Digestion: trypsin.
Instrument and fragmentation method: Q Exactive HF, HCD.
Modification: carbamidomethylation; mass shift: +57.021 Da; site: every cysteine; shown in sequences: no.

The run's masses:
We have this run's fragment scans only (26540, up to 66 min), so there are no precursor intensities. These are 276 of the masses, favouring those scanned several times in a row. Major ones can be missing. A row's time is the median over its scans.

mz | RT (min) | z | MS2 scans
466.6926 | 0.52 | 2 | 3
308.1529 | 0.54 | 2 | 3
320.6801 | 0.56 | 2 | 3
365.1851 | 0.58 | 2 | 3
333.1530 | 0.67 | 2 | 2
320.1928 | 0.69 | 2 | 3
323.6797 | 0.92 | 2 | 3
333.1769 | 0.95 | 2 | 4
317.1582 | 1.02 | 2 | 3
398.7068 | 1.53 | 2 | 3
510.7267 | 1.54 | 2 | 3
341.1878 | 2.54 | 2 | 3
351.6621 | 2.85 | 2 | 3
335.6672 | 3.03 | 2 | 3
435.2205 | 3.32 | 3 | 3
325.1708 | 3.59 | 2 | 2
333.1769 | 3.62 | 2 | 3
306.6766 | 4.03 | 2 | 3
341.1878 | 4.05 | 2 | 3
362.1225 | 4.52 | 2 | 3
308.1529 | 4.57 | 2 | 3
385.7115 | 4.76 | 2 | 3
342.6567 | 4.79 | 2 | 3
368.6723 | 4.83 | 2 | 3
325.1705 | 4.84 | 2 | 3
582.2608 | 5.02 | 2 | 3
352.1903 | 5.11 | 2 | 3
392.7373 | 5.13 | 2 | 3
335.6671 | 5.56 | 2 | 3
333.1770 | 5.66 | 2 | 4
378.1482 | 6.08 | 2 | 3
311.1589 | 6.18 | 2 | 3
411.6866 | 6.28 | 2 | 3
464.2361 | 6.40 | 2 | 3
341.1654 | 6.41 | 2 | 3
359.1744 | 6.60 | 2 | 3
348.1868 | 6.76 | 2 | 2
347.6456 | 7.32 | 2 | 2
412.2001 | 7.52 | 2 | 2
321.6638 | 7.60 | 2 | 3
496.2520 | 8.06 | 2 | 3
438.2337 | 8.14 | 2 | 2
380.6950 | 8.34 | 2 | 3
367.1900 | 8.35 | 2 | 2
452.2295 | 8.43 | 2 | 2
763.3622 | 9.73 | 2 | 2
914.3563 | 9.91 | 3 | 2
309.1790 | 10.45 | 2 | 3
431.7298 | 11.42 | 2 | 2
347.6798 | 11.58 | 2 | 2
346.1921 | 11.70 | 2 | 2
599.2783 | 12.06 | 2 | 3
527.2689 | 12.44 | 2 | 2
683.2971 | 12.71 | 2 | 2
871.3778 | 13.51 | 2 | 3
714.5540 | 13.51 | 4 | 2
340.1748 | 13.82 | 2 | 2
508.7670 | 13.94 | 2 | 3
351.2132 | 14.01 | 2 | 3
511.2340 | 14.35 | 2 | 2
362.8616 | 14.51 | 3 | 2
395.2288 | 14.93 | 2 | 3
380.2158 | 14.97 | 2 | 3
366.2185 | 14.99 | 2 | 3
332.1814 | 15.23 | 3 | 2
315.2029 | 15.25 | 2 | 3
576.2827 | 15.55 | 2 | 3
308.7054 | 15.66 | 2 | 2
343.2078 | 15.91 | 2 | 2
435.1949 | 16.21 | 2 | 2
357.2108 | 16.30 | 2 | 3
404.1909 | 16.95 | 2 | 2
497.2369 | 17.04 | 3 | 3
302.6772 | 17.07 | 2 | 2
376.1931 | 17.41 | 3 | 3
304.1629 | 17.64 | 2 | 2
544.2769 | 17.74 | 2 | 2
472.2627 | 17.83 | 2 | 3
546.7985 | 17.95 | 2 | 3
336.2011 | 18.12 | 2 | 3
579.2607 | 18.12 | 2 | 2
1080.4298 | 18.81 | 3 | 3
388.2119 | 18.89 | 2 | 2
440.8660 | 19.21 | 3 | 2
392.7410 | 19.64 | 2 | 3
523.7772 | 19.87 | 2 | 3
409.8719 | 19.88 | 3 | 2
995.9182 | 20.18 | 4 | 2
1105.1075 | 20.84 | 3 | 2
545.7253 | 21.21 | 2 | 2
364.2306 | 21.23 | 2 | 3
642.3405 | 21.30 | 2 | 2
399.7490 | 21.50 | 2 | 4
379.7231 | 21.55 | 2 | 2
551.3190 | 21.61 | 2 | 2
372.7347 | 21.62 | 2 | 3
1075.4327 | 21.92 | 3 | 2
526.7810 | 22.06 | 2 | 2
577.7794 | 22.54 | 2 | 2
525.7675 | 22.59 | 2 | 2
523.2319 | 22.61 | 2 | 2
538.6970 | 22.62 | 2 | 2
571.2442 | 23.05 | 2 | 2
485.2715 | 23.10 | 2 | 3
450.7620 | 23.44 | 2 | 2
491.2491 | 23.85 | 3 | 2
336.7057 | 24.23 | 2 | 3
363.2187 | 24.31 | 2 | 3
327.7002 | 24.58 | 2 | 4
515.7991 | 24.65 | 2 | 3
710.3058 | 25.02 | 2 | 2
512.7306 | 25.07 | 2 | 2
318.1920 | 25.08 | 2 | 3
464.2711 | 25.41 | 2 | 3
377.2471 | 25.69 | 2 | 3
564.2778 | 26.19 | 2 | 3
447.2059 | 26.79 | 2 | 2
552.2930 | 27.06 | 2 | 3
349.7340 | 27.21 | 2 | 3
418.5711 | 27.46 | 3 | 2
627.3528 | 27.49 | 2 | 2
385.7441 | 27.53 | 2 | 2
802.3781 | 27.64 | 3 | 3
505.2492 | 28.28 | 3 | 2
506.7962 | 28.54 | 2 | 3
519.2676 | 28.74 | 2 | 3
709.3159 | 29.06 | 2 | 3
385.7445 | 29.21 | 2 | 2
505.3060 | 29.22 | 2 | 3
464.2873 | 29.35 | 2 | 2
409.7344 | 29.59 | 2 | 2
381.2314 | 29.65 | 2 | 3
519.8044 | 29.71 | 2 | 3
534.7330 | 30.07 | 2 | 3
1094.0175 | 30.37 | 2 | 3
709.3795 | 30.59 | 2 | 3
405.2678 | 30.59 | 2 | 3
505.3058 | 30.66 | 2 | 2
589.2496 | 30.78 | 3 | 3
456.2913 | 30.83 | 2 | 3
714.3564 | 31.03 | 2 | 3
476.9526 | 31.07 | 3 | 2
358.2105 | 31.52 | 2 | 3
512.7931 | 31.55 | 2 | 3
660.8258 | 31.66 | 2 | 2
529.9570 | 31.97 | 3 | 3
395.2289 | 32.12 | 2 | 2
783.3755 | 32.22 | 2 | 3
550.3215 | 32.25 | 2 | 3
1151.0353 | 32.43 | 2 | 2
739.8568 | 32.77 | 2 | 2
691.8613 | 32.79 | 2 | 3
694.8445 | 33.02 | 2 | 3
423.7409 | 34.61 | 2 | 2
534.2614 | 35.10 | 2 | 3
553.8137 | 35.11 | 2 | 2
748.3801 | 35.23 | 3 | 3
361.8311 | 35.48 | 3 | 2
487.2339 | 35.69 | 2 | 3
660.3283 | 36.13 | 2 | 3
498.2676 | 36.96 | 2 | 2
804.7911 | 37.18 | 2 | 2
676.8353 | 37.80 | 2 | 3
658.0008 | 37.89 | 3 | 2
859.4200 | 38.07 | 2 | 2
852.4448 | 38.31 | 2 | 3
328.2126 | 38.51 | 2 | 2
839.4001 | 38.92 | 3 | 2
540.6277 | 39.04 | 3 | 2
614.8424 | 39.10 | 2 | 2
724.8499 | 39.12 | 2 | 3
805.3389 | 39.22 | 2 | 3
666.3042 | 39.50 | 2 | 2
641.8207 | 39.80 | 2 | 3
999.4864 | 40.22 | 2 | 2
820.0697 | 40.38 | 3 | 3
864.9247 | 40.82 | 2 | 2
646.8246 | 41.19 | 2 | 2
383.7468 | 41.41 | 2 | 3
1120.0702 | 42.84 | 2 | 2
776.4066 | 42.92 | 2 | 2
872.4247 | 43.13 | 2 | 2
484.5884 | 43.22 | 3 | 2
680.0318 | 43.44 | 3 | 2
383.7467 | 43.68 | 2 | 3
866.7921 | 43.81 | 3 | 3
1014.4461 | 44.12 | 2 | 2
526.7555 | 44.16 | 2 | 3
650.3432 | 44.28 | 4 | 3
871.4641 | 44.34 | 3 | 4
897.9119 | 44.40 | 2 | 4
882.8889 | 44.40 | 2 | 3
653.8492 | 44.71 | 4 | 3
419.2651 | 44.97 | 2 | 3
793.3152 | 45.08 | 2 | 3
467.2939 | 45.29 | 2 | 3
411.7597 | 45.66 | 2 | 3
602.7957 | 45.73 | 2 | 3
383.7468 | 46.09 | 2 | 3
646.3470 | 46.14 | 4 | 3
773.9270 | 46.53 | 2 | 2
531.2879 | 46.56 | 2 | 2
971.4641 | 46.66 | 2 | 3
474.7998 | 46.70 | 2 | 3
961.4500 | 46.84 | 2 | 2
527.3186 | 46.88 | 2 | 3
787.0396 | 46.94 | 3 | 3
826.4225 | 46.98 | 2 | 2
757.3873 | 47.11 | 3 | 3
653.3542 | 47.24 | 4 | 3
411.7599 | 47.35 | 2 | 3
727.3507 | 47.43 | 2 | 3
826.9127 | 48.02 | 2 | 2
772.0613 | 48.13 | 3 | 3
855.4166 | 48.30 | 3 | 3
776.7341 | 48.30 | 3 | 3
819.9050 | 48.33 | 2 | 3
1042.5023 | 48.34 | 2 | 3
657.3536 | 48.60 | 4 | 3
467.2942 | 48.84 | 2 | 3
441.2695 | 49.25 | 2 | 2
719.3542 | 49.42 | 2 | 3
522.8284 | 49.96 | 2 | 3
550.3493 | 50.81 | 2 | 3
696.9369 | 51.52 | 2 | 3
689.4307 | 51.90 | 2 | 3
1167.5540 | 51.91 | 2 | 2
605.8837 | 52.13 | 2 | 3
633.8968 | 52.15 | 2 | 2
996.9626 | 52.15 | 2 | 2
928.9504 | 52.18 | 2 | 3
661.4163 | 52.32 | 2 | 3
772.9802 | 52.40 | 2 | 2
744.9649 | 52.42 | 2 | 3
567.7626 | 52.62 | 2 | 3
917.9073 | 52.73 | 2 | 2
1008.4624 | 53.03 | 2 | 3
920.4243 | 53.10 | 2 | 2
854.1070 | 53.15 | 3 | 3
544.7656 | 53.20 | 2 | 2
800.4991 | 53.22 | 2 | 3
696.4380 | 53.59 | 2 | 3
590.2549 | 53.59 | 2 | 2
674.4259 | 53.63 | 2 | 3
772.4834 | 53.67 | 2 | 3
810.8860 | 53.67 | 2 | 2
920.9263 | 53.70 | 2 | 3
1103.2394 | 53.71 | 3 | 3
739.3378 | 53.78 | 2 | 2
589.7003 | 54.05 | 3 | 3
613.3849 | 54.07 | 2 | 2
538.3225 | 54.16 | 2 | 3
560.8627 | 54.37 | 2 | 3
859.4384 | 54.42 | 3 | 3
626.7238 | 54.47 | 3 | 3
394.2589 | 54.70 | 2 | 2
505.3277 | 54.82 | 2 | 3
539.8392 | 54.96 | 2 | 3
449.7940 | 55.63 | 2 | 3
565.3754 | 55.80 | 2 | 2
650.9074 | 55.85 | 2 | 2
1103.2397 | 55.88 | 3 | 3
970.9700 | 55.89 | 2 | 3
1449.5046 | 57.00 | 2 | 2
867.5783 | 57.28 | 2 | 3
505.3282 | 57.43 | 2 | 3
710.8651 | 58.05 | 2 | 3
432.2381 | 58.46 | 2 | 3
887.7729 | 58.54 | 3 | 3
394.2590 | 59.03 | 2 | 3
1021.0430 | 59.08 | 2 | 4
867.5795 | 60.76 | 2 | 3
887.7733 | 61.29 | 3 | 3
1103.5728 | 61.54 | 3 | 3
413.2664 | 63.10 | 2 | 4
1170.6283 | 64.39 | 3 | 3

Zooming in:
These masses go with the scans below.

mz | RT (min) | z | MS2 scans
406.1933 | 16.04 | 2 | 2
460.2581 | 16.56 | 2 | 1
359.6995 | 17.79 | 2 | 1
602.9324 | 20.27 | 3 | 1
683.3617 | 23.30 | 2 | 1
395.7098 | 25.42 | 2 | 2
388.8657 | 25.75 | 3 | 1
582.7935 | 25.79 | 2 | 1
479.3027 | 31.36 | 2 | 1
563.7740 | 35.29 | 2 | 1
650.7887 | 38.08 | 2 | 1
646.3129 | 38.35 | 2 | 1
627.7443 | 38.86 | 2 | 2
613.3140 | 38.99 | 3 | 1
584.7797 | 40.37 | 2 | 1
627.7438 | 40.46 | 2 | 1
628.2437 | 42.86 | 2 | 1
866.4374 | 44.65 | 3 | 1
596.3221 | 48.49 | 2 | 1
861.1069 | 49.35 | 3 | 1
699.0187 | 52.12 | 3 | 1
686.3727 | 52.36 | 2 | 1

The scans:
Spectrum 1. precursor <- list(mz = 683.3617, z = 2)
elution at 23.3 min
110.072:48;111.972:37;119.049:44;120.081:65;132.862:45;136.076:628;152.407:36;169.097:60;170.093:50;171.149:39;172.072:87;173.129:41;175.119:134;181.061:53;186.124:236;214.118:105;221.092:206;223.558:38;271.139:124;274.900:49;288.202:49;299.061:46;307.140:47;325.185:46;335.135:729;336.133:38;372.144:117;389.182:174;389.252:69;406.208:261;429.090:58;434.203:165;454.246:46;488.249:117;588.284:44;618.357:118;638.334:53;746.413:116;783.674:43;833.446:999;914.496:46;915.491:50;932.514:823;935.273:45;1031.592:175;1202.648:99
Shortlist: {"YGNVVSQTQTIR": "very strong"}
Fragment assignments:
* 833.45 = y7
* 932.51 = y8
* 335.14 = b3
* 136.08 = imm. Y
* 406.21 = a4
* 186.12 = NV-CO internal
* 221.09 = b2
* 1031.59 = y9
* 434.20 = b4
* 175.12 = y1
* 271.14 = GNV internal
* 618.36 = y5
* 746.41 = y6
* 214.12 = NV internal
* 1202.65 = y11
* 172.07 = GN internal
* 389.25 = y3
* 915.49 = y8-NH3
* 288.20 = y2
* 307.14 = a3

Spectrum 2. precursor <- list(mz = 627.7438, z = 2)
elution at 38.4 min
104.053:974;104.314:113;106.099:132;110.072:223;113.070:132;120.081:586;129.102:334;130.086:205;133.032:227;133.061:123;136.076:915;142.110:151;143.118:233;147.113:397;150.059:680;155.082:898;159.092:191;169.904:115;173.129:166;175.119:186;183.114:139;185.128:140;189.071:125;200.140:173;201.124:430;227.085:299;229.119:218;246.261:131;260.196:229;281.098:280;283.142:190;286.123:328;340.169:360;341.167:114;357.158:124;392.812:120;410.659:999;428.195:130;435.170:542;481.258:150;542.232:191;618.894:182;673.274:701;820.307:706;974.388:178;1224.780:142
Shortlist: {"APMGAGGMM(ox)PGMM": "very strong"}
Fragment assignments:
* 104.05 = imm. M
* 820.31 = b9
* 673.27 = b8
* 150.06 = y1
* 435.17 = y4
* 286.12 = PMG internal
* 281.10 = y2
* 542.23 = b7
* 974.39 = b11
* 428.20 = b5
* 357.16 = b4

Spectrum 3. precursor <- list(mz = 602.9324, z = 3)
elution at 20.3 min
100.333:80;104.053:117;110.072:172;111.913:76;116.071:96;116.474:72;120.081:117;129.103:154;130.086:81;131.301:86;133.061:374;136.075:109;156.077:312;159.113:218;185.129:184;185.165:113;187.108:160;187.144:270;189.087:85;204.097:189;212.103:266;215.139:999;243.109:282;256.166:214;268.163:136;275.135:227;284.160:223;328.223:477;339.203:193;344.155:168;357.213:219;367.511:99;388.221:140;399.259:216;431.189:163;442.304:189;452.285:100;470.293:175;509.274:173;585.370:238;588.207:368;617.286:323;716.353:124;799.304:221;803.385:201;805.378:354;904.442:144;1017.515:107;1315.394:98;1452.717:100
Shortlist: unidentified

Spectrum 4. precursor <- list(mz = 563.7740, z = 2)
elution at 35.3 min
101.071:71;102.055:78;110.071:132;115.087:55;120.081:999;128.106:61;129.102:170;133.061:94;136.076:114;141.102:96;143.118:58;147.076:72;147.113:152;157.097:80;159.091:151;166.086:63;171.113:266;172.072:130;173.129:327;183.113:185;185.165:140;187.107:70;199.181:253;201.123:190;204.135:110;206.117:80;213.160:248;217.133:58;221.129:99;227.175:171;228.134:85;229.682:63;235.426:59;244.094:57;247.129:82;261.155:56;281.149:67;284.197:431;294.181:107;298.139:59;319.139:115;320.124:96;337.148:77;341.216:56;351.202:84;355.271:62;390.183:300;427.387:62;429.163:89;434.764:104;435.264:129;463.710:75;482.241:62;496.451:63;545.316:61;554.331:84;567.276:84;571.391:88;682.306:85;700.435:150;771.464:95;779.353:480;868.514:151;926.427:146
Shortlist: {"VTFPDSEFGK": "very strong"}
Fragment assignments:
* 120.08 = imm. F
* 779.35 = y7
* 173.13 = a2
* 390.18 = y7(2+)
* 201.12 = b2
* 183.11 = b2-H2O
* 129.10 = y1-H2O
* 147.11 = y1
* 926.43 = y8
* 204.14 = y2
* 429.16 = PDSE internal
* 682.31 = y6
* 567.28 = y5
* 351.20 = y3
* 102.06 = imm. E
* 463.71 = y8(2+)
* 187.11 = y2-NH3

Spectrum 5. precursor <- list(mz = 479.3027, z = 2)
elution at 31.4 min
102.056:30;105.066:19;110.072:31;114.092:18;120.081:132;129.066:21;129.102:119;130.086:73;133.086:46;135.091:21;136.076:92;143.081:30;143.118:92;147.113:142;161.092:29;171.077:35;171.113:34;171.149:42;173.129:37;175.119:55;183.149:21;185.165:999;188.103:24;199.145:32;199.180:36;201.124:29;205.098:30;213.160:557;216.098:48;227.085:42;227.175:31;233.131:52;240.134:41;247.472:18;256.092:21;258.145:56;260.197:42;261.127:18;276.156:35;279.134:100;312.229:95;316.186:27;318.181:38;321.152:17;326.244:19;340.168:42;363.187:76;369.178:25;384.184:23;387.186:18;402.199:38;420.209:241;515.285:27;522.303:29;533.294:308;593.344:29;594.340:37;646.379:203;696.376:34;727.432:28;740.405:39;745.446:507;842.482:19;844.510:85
Shortlist: {"IVVIIGSEK": "very strong"}
Fragment assignments:
* 185.17 = a2
* 213.16 = b2
* 745.45 = y7
* 533.29 = y5
* 420.21 = y4
* 646.38 = y6
* 147.11 = y1
* 129.10 = y1-H2O
* 312.23 = b3
* 143.12 = IG-CO internal
* 844.51 = y8
* 363.19 = y3
* 130.09 = y1-NH3
* 258.15 = y2-H2O
* 171.15 = VV-CO internal
* 402.20 = y4-H2O
* 199.18 = II-CO internal
* 276.16 = y2
* 171.11 = IG internal
* 199.15 = VV internal
* 227.18 = II internal
* 102.06 = imm. E
* 727.43 = y7-H2O
* 515.29 = y5-H2O
* 326.24 = VII internal
* 387.19 = IGSE internal

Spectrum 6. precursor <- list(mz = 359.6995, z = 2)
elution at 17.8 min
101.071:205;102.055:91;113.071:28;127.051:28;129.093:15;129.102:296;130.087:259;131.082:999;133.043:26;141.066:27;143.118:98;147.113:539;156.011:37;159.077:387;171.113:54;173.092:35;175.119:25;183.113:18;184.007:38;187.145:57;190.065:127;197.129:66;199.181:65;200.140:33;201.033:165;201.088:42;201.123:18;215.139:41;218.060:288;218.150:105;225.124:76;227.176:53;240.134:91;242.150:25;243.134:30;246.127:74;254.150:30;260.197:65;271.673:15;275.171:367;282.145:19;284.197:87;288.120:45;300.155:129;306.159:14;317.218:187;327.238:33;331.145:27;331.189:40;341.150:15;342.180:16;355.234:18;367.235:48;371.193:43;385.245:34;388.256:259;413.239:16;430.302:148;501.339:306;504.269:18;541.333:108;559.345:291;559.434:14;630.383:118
Shortlist: {"GCLLGAK": "very strong"}
Fragment assignments:
* 147.11 = y1
* 275.17 = y3
* 501.34 = y5
* 129.10 = y1-H2O
* 218.06 = b2
* 388.26 = y4
* 130.09 = y1-NH3
* 190.07 = a2
* 218.15 = y2
* 284.20 = LLG internal
* 331.19 = y6(2+)
* 200.14 = y2-H2O
* 331.15 = b3
* 133.04 = imm. C(cam)
* 242.15 = LGA internal
* 201.12 = y2-NH3
* 355.23 = LLGA internal

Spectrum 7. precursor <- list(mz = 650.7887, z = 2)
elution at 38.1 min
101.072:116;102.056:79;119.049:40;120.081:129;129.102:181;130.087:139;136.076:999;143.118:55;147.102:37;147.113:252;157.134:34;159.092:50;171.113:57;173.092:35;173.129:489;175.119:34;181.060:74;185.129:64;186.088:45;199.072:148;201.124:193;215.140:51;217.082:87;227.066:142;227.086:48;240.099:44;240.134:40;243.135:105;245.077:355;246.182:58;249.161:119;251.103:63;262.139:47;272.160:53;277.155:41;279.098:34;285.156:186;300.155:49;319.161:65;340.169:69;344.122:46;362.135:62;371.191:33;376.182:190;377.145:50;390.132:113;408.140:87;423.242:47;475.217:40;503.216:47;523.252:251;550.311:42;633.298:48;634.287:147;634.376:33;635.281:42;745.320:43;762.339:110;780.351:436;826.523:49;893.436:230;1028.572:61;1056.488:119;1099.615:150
Shortlist: {"EDYLEQFGGDK": "very strong"}
Fragment assignments:
* 136.08 = imm. Y
* 780.35 = y7
* 245.08 = b2
* 147.11 = y1
* 523.25 = y5
* 893.44 = y8
* 376.18 = y4
* 129.10 = y1-H2O
* 634.29 = y6-NH3
* 227.07 = b2-H2O
* 130.09 = y1-NH3
* 120.08 = imm. F
* 249.16 = YL-CO internal
* 101.07 = imm. Q
* 390.13 = b3-H2O
* 762.34 = y7-H2O
* 243.14 = LE internal
* 408.14 = b3
* 217.08 = a2
* 102.06 = a1
* 319.16 = y3
* 251.10 = DY-CO internal
* 215.14 = LE-CO internal
* 377.15 = FGGD internal
* 633.30 = y6-H2O
* 503.22 = b4-H2O
* 262.14 = y2
* 277.16 = YL internal
* 279.10 = DY internal
* 371.19 = LEQ internal

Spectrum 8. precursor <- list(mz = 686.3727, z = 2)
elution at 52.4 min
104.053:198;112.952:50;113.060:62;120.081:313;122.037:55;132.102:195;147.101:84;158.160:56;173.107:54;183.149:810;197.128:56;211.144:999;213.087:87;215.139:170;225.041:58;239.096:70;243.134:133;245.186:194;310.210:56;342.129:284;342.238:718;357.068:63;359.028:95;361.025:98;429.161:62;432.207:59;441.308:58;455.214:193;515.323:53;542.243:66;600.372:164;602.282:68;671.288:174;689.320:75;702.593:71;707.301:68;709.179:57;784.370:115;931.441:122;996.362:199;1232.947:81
Shortlist: {"LESPDEIFVPLL": "very strong"}
Fragment assignments:
* 342.24 = y3
* 120.08 = imm. F
* 342.13 = PDE internal
* 132.10 = y1
* 245.19 = y2
* 455.21 = PDEI internal
* 671.29 = b6
* 215.14 = a2
* 243.13 = b2
* 931.44 = b8
* 784.37 = b7
* 602.28 = PDEIF internal
* 542.24 = b5
* 429.16 = ESPD internal
* 441.31 = y4
* 310.21 = VPL internal

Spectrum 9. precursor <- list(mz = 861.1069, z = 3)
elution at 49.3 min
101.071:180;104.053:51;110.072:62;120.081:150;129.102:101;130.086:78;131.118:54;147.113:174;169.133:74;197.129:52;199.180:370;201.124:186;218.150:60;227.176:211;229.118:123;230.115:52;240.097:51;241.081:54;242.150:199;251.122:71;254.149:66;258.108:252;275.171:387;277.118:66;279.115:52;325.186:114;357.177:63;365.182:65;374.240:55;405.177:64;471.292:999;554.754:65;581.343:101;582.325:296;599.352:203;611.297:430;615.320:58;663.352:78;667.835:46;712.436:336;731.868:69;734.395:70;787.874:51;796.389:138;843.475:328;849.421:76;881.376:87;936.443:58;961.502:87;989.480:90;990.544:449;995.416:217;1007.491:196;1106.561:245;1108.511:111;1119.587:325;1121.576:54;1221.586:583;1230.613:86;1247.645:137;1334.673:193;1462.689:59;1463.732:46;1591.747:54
Shortlist: {"ILNGGAHADSAVDLQEFMIQPVGAK": "very strong"}
Fragment assignments:
* 471.29 = y5
* 1221.59 = b13
* 990.54 = y9
* 611.30 = b13(2+)
* 275.17 = y3
* 199.18 = a2
* 712.44 = y7
* 843.48 = y8
* 1119.59 = y10
* 582.33 = y6-NH3
* 258.11 = QE internal
* 1106.56 = b12
* 227.18 = b2
* 599.35 = y6
* 242.15 = LQ internal
* 1007.49 = b11
* 1334.67 = b14
* 201.12 = y2-NH3
* 101.07 = imm. Q
* 147.11 = y1
* 120.08 = imm. F
* 796.39 = b16(2+)
* 1247.65 = y11
* 229.12 = DL internal
* 325.19 = QPV internal
* 129.10 = y1-H2O
* 989.48 = b11-H2O
* 1230.61 = y11-NH3
* 130.09 = y1-NH3
* 663.35 = b7
* 849.42 = b9
* 169.13 = PV-CO internal
* 251.12 = FM-CO internal
* 734.40 = b8
* 731.87 = b15(2+)
* 277.12 = EF internal
* 254.15 = PVG internal
* 405.18 = QEF internal
* 357.18 = DLQ internal
* 110.07 = imm. H
* 218.15 = y2
* 615.32 = y11-H2O(2+)
* 374.24 = y4
* 197.13 = PV internal
* 230.12 = QE-CO internal
* 279.12 = FM internal
* 787.87 = b16-NH3(2+)
* 240.10 = QE-H2O internal
* 104.05 = imm. M
* 667.84 = b14(2+)

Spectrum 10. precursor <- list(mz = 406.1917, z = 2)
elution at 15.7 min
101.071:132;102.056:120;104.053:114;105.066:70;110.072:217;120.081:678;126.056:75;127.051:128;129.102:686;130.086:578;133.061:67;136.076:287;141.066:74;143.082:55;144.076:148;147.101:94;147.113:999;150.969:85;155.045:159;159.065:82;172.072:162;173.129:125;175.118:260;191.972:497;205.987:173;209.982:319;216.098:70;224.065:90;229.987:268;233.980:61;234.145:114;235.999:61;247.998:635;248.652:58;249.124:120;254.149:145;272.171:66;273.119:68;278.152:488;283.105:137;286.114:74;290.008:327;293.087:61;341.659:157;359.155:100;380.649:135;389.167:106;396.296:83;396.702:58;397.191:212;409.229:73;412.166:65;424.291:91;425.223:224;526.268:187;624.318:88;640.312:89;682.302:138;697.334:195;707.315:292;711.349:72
Shortlist: {"NGNTFMK": "very strong"}
Fragment assignments:
* 147.11 = y1
* 129.10 = y1-H2O
* 120.08 = imm. F
* 130.09 = y1-NH3
* 278.15 = y2
* 425.22 = y3
* 397.19 = prec-H2O(2+)
* 697.33 = y6
* 526.27 = y4
* 172.07 = b2
* 155.05 = b2-NH3
* 144.08 = a2
* 104.05 = imm. M
* 640.31 = y5
* 286.11 = b3
* 273.12 = GNT internal

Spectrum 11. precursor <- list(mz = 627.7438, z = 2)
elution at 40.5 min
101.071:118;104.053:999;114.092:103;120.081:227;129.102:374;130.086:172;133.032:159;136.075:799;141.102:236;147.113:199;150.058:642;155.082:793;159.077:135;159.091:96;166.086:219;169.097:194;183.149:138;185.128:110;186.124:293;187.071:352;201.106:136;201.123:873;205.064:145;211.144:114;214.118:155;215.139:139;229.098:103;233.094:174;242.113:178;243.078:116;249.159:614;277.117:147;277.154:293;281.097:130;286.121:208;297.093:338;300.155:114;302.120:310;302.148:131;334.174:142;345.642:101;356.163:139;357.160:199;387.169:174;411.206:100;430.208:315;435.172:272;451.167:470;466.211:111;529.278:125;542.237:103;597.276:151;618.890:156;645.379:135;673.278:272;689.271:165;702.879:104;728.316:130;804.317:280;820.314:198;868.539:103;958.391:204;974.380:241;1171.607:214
Same precursor as scan 2, but 2 min later. A modification may sit on another residue here, which would move the fragments between the two sites. The peaks in common include that scan's b4, b7, b8 and y1.
Shortlist: {"APMGAGGMMPGM(ox)M": "moderate", "APMGAGGMM(ox)PGMM": "very weak", "APMGAGGM(ox)MPGMM": "very weak"}
Fragment assignments for the first candidate:
* 104.05 = imm. M
* 150.06 = y1
* 451.17 = y4
* 297.09 = y2
* 804.32 = b9
* 673.28 = b8
* 141.10 = a2
* 286.12 = PMG internal
* 958.39 = b11
* 357.16 = b4
* 169.10 = b2
* 387.17 = y4-CH4SO
* 233.09 = y2-CH4SO
* 542.24 = b7

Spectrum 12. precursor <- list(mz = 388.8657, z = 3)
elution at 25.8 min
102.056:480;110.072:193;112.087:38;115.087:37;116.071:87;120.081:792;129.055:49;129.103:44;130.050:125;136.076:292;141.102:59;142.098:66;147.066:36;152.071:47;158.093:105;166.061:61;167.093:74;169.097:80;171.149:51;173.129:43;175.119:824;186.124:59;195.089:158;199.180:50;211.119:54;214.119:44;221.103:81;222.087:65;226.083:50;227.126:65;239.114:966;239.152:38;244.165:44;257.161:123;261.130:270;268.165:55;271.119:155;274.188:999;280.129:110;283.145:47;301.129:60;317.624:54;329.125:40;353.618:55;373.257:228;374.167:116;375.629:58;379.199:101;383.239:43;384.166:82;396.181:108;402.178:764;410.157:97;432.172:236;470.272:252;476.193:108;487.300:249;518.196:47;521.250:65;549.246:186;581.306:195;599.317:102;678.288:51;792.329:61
Shortlist: {"THYFENVVR": "very strong"}
Fragment assignments:
* 274.19 = y2
* 239.11 = b2
* 175.12 = y1
* 120.08 = imm. F
* 402.18 = b3
* 102.06 = imm. E
* 136.08 = imm. Y
* 470.27 = y4-NH3
* 487.30 = y4
* 373.26 = y3
* 110.07 = imm. H
* 549.25 = b4
* 257.16 = y2-NH3
* 158.09 = y1-NH3
* 599.32 = y5-NH3
* 384.17 = b3-H2O
* 221.10 = b2-H2O
* 521.25 = a4
* 792.33 = b6
* 301.13 = HY internal
* 186.12 = NV-CO internal
* 211.12 = a2
* 678.29 = b5
* 214.12 = NV internal
* 112.09 = imm. R-NH3

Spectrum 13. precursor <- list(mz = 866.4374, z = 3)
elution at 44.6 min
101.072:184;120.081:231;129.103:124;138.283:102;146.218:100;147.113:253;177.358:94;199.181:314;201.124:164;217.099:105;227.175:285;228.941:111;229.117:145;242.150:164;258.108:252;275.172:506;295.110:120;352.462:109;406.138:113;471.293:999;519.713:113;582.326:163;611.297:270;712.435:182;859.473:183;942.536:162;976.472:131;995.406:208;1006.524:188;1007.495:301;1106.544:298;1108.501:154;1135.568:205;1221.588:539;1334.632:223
Relative to scan 9, this peptide measures about 15.99 Da heavier. The peaks in common include scan 9's b2, b11, b13, b13(2+), y1, y3, y5 and y7. Moved by the same mass: that scan's y8 to 859.47.
Shortlist: {"ILNGGAHADSAVDLQEFM(ox)IQPVGAK": "strong"}
Fragment assignments:
* 471.29 = y5
* 1221.59 = b13
* 275.17 = y3
* 199.18 = a2
* 1007.50 = b11
* 227.18 = b2
* 611.30 = b13(2+)
* 147.11 = y1
* 258.11 = QE internal
* 120.08 = imm. F
* 101.07 = imm. Q
* 859.47 = y8
* 712.44 = y7
* 201.12 = y2-NH3
* 242.15 = LQ internal
* 582.33 = y6-NH3
* 942.54 = y9-CH4SO
* 229.12 = DL internal
* 129.10 = y1-H2O
* 295.11 = FM(ox) internal

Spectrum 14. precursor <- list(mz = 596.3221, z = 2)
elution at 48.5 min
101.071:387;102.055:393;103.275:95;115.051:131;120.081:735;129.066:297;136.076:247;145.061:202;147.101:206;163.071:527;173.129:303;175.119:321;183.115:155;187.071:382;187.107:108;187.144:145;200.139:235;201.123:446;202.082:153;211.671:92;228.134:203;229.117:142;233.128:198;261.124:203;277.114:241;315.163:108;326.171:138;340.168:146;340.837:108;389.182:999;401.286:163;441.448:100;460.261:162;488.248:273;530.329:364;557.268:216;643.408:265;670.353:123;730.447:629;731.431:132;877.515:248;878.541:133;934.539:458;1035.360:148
Shortlist: {"AGEGFSLELIR": "very strong"}
Fragment assignments:
* 120.08 = imm. F
* 730.45 = y6
* 934.54 = y8
* 102.06 = imm. E
* 101.07 = a2
* 530.33 = y4
* 175.12 = y1
* 129.07 = b2
* 643.41 = y5
* 877.52 = y7
* 401.29 = y3

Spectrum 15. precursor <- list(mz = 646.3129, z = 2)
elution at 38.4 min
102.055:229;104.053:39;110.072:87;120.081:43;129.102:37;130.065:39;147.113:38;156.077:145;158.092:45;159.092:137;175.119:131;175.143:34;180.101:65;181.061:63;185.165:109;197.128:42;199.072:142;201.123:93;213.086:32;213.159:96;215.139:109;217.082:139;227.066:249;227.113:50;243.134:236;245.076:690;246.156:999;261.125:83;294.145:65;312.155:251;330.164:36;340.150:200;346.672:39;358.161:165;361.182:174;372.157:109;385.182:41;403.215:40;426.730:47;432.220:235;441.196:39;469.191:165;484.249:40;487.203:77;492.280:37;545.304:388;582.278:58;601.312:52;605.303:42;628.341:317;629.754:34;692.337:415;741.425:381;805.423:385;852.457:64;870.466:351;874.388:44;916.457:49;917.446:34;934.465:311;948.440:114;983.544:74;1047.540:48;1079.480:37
Shortlist: {"EDIELM(ox)LADAR": "very strong"}
Fragment assignments:
* 246.16 = y2
* 245.08 = b2
* 692.34 = y6
* 545.30 = y5
* 805.42 = y7
* 741.43 = y7-CH4SO
* 870.47 = y8-CH4SO
* 628.34 = y6-CH4SO
* 934.47 = y8
* 227.07 = b2-H2O
* 243.13 = IE internal
* 432.22 = y4
* 102.06 = a1
* 340.15 = b3-H2O
* 361.18 = y3
* 469.19 = b4-H2O
* 358.16 = b3
* 217.08 = a2
* 175.12 = y1
* 215.14 = IE-CO internal
* 261.13 = LM(ox) internal
* 487.20 = b4
* 983.54 = y9-CH4SO
* 582.28 = b5-H2O
* 916.46 = y8-H2O
* 1047.54 = y9
* 158.09 = y1-NH3
* 403.22 = y7(2+)
* 104.05 = imm. M
* 346.67 = y6(2+)
* 330.16 = a3
* 917.45 = y8-NH3

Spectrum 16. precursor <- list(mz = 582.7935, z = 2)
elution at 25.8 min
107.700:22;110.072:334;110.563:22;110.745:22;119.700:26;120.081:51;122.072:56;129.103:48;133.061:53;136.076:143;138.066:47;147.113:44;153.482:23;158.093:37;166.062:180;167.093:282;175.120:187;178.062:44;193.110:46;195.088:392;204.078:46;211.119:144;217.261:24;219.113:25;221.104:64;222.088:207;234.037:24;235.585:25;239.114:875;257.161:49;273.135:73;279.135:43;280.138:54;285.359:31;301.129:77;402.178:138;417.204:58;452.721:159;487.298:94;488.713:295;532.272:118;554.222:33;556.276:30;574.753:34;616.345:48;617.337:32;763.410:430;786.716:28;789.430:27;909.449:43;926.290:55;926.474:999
The same neutral mass as scan 12, in a different charge state and at about the same time. Shared peaks include that scan's b2, b3, y1 and y4.
Shortlist: {"THYFENVVR": "very strong"}
Fragment assignments:
* 926.47 = y7
* 239.11 = b2
* 763.41 = y6
* 110.07 = imm. H
* 175.12 = y1
* 211.12 = a2
* 136.08 = imm. Y
* 402.18 = b3
* 532.27 = y8(2+)
* 487.30 = y4
* 301.13 = HY internal
* 273.14 = HY-CO internal
* 221.10 = b2-H2O
* 120.08 = imm. F
* 257.16 = y2-NH3
* 616.35 = y5
* 909.45 = y7-NH3
* 158.09 = y1-NH3
* 554.22 = YFEN internal

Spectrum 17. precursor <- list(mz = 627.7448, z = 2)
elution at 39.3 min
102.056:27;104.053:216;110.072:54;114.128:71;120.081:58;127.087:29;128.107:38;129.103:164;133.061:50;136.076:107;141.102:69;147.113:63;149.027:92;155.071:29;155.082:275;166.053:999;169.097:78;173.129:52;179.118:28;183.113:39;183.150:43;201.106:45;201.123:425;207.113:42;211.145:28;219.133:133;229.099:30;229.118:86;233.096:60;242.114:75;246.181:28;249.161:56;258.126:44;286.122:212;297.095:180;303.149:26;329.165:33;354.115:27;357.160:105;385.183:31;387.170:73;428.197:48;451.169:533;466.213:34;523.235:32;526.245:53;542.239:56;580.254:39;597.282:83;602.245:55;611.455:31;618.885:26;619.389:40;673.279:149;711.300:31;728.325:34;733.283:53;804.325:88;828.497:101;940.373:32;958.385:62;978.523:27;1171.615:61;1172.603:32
Same precursor as scan 2. A modification may sit on another residue here, which would move the fragments between the two sites. Shared peaks include scan 2's b4, b5, b7 and b8.
Shortlist: {"APMGAGGMMPGMM(ox)": "strong"}
Fragment assignments:
* 166.05 = y1
* 451.17 = y4
* 155.08 = PG internal
* 104.05 = imm. M
* 286.12 = PMG internal
* 297.10 = y2
* 673.28 = b8
* 357.16 = b4
* 804.33 = b9
* 169.10 = b2
* 387.17 = y4-CH4SO
* 141.10 = a2
* 233.10 = y2-CH4SO
* 542.24 = b7
* 428.20 = b5
* 201.11 = PM-CO internal
* 329.17 = a4
* 229.10 = PM internal
* 127.09 = PG-CO internal
* 354.12 = y3
* 102.06 = y1-CH4SO

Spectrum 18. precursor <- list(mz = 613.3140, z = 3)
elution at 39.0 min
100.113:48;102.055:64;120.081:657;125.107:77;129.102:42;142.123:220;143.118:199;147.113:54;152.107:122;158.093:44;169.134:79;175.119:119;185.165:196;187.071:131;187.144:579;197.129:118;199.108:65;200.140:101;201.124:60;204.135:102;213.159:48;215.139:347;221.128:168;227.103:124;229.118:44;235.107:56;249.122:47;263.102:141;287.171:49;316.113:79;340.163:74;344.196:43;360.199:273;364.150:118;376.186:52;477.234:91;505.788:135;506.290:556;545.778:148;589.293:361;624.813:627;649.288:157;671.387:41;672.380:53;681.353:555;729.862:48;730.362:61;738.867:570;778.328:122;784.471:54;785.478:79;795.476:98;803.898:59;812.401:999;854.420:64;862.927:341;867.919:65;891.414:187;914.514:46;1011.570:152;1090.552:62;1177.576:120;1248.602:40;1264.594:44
Shortlist: {"LTFDLASGK(me)LESSDANR": "strong"}
Fragment assignments:
* 812.40 = y15(2+)
* 120.08 = imm. F
* 624.81 = y12(2+)
* 187.14 = a2
* 738.87 = y14(2+)
* 681.35 = y13(2+)
* 589.29 = y11(2+)
* 215.14 = b2
* 862.93 = y16(2+)
* 360.20 = y3
* 891.41 = y8
* 221.13 = TF-CO internal
* 649.29 = y6
* 545.78 = y10(2+)
* 263.10 = FD internal
* 187.07 = DA internal
* 778.33 = y7
* 1177.58 = y11
* 175.12 = y1
* 364.15 = TFD internal
* 197.13 = b2-H2O
* 200.14 = GK(me) internal
* 477.23 = b4
* 854.42 = y16-NH3(2+)
* 102.06 = imm. E
* 1090.55 = y10
* 730.36 = y14-H2O(2+) M+1
* 201.12 = DL-CO internal
* 235.11 = FD-CO internal
* 376.19 = FDL internal
* 287.17 = SGK(me) internal
* 729.86 = y14-H2O(2+)
* 249.12 = TF internal
* 229.12 = DL internal
* 158.09 = y1-NH3
* 344.20 = b3-H2O

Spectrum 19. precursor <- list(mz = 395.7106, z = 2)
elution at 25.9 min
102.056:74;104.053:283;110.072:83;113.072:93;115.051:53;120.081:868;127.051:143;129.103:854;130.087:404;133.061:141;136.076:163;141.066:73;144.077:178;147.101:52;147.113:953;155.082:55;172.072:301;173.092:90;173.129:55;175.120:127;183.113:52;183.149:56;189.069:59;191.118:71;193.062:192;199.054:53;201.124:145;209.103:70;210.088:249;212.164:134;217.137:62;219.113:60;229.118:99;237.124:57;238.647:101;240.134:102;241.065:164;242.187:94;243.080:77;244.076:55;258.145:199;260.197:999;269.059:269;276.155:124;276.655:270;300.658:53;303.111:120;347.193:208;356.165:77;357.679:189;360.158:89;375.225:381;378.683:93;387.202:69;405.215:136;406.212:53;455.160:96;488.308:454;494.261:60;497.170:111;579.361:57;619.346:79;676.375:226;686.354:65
Shortlist: {"NGMIDLK": "very strong"}
Fragment assignments:
* 260.20 = y2
* 147.11 = y1
* 129.10 = y1-H2O
* 488.31 = y4
* 130.09 = y1-NH3
* 375.23 = y3
* 172.07 = b2
* 104.05 = imm. M
* 676.38 = y6
* 144.08 = a2
* 303.11 = b3
* 242.19 = y2-H2O
* 360.16 = MID internal
* 619.35 = y5
* 387.20 = prec-NH3(2+)

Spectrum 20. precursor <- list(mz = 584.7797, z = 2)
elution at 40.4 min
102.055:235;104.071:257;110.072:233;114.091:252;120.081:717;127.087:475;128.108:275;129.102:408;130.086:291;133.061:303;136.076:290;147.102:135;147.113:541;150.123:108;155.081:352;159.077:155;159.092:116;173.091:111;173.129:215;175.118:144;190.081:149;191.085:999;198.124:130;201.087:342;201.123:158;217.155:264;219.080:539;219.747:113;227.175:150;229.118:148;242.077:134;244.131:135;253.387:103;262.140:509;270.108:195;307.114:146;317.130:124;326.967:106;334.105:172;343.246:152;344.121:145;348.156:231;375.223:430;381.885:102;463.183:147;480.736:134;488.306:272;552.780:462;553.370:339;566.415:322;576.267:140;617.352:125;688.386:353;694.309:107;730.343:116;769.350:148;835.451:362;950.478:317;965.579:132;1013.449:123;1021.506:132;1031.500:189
Shortlist: {"M(ox)ADFAEIIDK": "very strong"}
Fragment assignments:
* 191.09 = a2
* 120.08 = imm. F
* 147.11 = y1
* 219.08 = b2
* 262.14 = y2
* 552.78 = prec-CH4SO(2+)
* 375.22 = y3
* 129.10 = y1-H2O
* 835.45 = y7
* 688.39 = y6
* 155.08 = b2-CH4SO
* 950.48 = y8
* 130.09 = y1-NH3
* 488.31 = y4
* 102.06 = imm. E
* 348.16 = FAE internal
* 270.11 = b3-CH4SO
* 334.11 = b3
* 463.18 = DFAE internal
* 576.27 = prec-NH3(2+)
* 244.13 = y2-H2O
* 1021.51 = y9
* 617.35 = y5
* 730.34 = b7-CH4SO

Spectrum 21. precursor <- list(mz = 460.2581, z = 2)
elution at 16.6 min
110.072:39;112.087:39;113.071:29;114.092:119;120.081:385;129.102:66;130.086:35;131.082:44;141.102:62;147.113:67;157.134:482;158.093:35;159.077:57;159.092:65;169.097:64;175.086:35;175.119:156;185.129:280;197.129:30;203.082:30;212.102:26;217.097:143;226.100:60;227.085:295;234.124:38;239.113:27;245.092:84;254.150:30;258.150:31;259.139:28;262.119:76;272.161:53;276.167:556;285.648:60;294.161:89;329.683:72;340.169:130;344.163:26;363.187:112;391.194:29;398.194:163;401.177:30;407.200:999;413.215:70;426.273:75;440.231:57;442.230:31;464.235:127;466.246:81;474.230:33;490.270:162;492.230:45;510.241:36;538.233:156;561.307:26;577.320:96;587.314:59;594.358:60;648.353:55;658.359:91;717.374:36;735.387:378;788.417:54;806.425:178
Shortlist: {"LASALTSEK": "very strong"}
Fragment assignments:
* 157.13 = a2
* 735.39 = y7
* 185.13 = b2
* 806.43 = y8
* 464.24 = y4
* 363.19 = y3
* 577.32 = y5
* 147.11 = y1
* 129.10 = y1-H2O
* 648.35 = y6
* 788.42 = y8-H2O
* 272.16 = b3
* 717.37 = y7-H2O
* 130.09 = y1-NH3
* 254.15 = b3-H2O

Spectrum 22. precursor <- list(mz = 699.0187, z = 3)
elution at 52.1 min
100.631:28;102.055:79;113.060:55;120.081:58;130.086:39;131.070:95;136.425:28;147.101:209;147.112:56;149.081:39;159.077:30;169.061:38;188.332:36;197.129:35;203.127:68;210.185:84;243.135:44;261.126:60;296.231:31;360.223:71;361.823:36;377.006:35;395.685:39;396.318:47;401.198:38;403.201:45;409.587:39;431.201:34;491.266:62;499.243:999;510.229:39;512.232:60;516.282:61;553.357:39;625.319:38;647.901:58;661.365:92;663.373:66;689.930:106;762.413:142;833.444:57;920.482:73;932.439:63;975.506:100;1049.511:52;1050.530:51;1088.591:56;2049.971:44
Shortlist: {"EGETLLM(ox)AAIESATGIMNVK picked at isotope +1": "strong"}
Fragment assignments:
* 762.41 = y7
* 661.37 = y6
* 102.06 = a1
* 920.48 = y9
* 360.22 = y3
* 932.44 = b9
* 491.27 = y4
* 512.23 = b5-H2O
* 833.44 = y8
* 147.11 = y1
* 1049.51 = y10
* 403.20 = LM(ox)AA internal
* 130.09 = y1-NH3
* 169.06 = b2-H2O
* 625.32 = b6-H2O
* 401.20 = GETL internal
* 159.08 = a2

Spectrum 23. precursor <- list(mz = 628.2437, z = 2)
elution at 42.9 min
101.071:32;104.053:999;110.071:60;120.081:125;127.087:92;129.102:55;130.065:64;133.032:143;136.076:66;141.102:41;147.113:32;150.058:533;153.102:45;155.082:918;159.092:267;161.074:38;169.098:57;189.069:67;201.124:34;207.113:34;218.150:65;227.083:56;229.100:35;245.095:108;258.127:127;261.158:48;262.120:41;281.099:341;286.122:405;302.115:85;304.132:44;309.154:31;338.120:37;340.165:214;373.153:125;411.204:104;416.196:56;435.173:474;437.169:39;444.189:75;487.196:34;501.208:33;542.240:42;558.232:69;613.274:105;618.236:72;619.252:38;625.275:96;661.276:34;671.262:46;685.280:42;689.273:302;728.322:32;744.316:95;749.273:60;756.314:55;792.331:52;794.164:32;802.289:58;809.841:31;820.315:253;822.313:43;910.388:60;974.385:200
Shortlist: {"APM(ox)GAGGMMPGMM picked at isotope +1": "very strong"}
Fragment assignments:
* 104.05 = imm. M
* 155.08 = PG internal
* 150.06 = y1
* 435.17 = y4
* 286.12 = MPG internal
* 281.10 = y2
* 689.27 = b8
* 820.32 = b9
* 974.39 = b11
* 373.15 = b4
* 245.10 = PM(ox) internal
* 625.28 = b8-CH4SO
* 127.09 = PG-CO internal
* 302.12 = PM(ox)G internal
* 444.19 = b5
* 558.23 = b7
* 189.07 = GM internal
* 910.39 = b11-CH4SO
* 169.10 = b2
* 416.20 = a5
* 756.31 = b9-CH4SO
* 671.26 = b8-H2O
* 141.10 = a2
* 161.07 = GM-CO internal
* 338.12 = y3
* 229.10 = MP internal
* 487.20 = PM(ox)GAGG internal
* 661.28 = a8
* 501.21 = b6
* 309.15 = b4-CH4SO

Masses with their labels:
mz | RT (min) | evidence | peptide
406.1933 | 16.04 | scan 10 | NGNTFMK
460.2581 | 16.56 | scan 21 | LASALTSEK
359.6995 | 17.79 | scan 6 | GCLLGAK
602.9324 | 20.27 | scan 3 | no label
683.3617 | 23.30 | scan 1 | YGNVVSQTQTIR
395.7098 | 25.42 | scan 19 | NGMIDLK
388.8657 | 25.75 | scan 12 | THYFENVVR
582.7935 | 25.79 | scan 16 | THYFENVVR
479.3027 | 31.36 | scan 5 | IVVIIGSEK
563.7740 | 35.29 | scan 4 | VTFPDSEFGK
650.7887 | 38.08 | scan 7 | EDYLEQFGGDK
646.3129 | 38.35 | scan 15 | EDIELM(ox)LADAR
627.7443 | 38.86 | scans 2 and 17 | APMGAGGMM(ox)PGMM
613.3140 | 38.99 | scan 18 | LTFDLASGK(me)LESSDANR
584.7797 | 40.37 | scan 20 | M(ox)ADFAEIIDK
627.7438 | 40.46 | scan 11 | APMGAGGMMPGM(ox)M (site uncertain)
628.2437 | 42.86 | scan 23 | APM(ox)GAGGMMPGMM picked at isotope +1
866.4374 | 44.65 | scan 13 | ILNGGAHADSAVDLQEFM(ox)IQPVGAK
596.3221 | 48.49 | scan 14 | AGEGFSLELIR
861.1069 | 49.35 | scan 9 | ILNGGAHADSAVDLQEFMIQPVGAK
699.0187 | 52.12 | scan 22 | EGETLLM(ox)AAIESATGIMNVK picked at isotope +1
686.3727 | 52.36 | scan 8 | LESPDEIFVPLL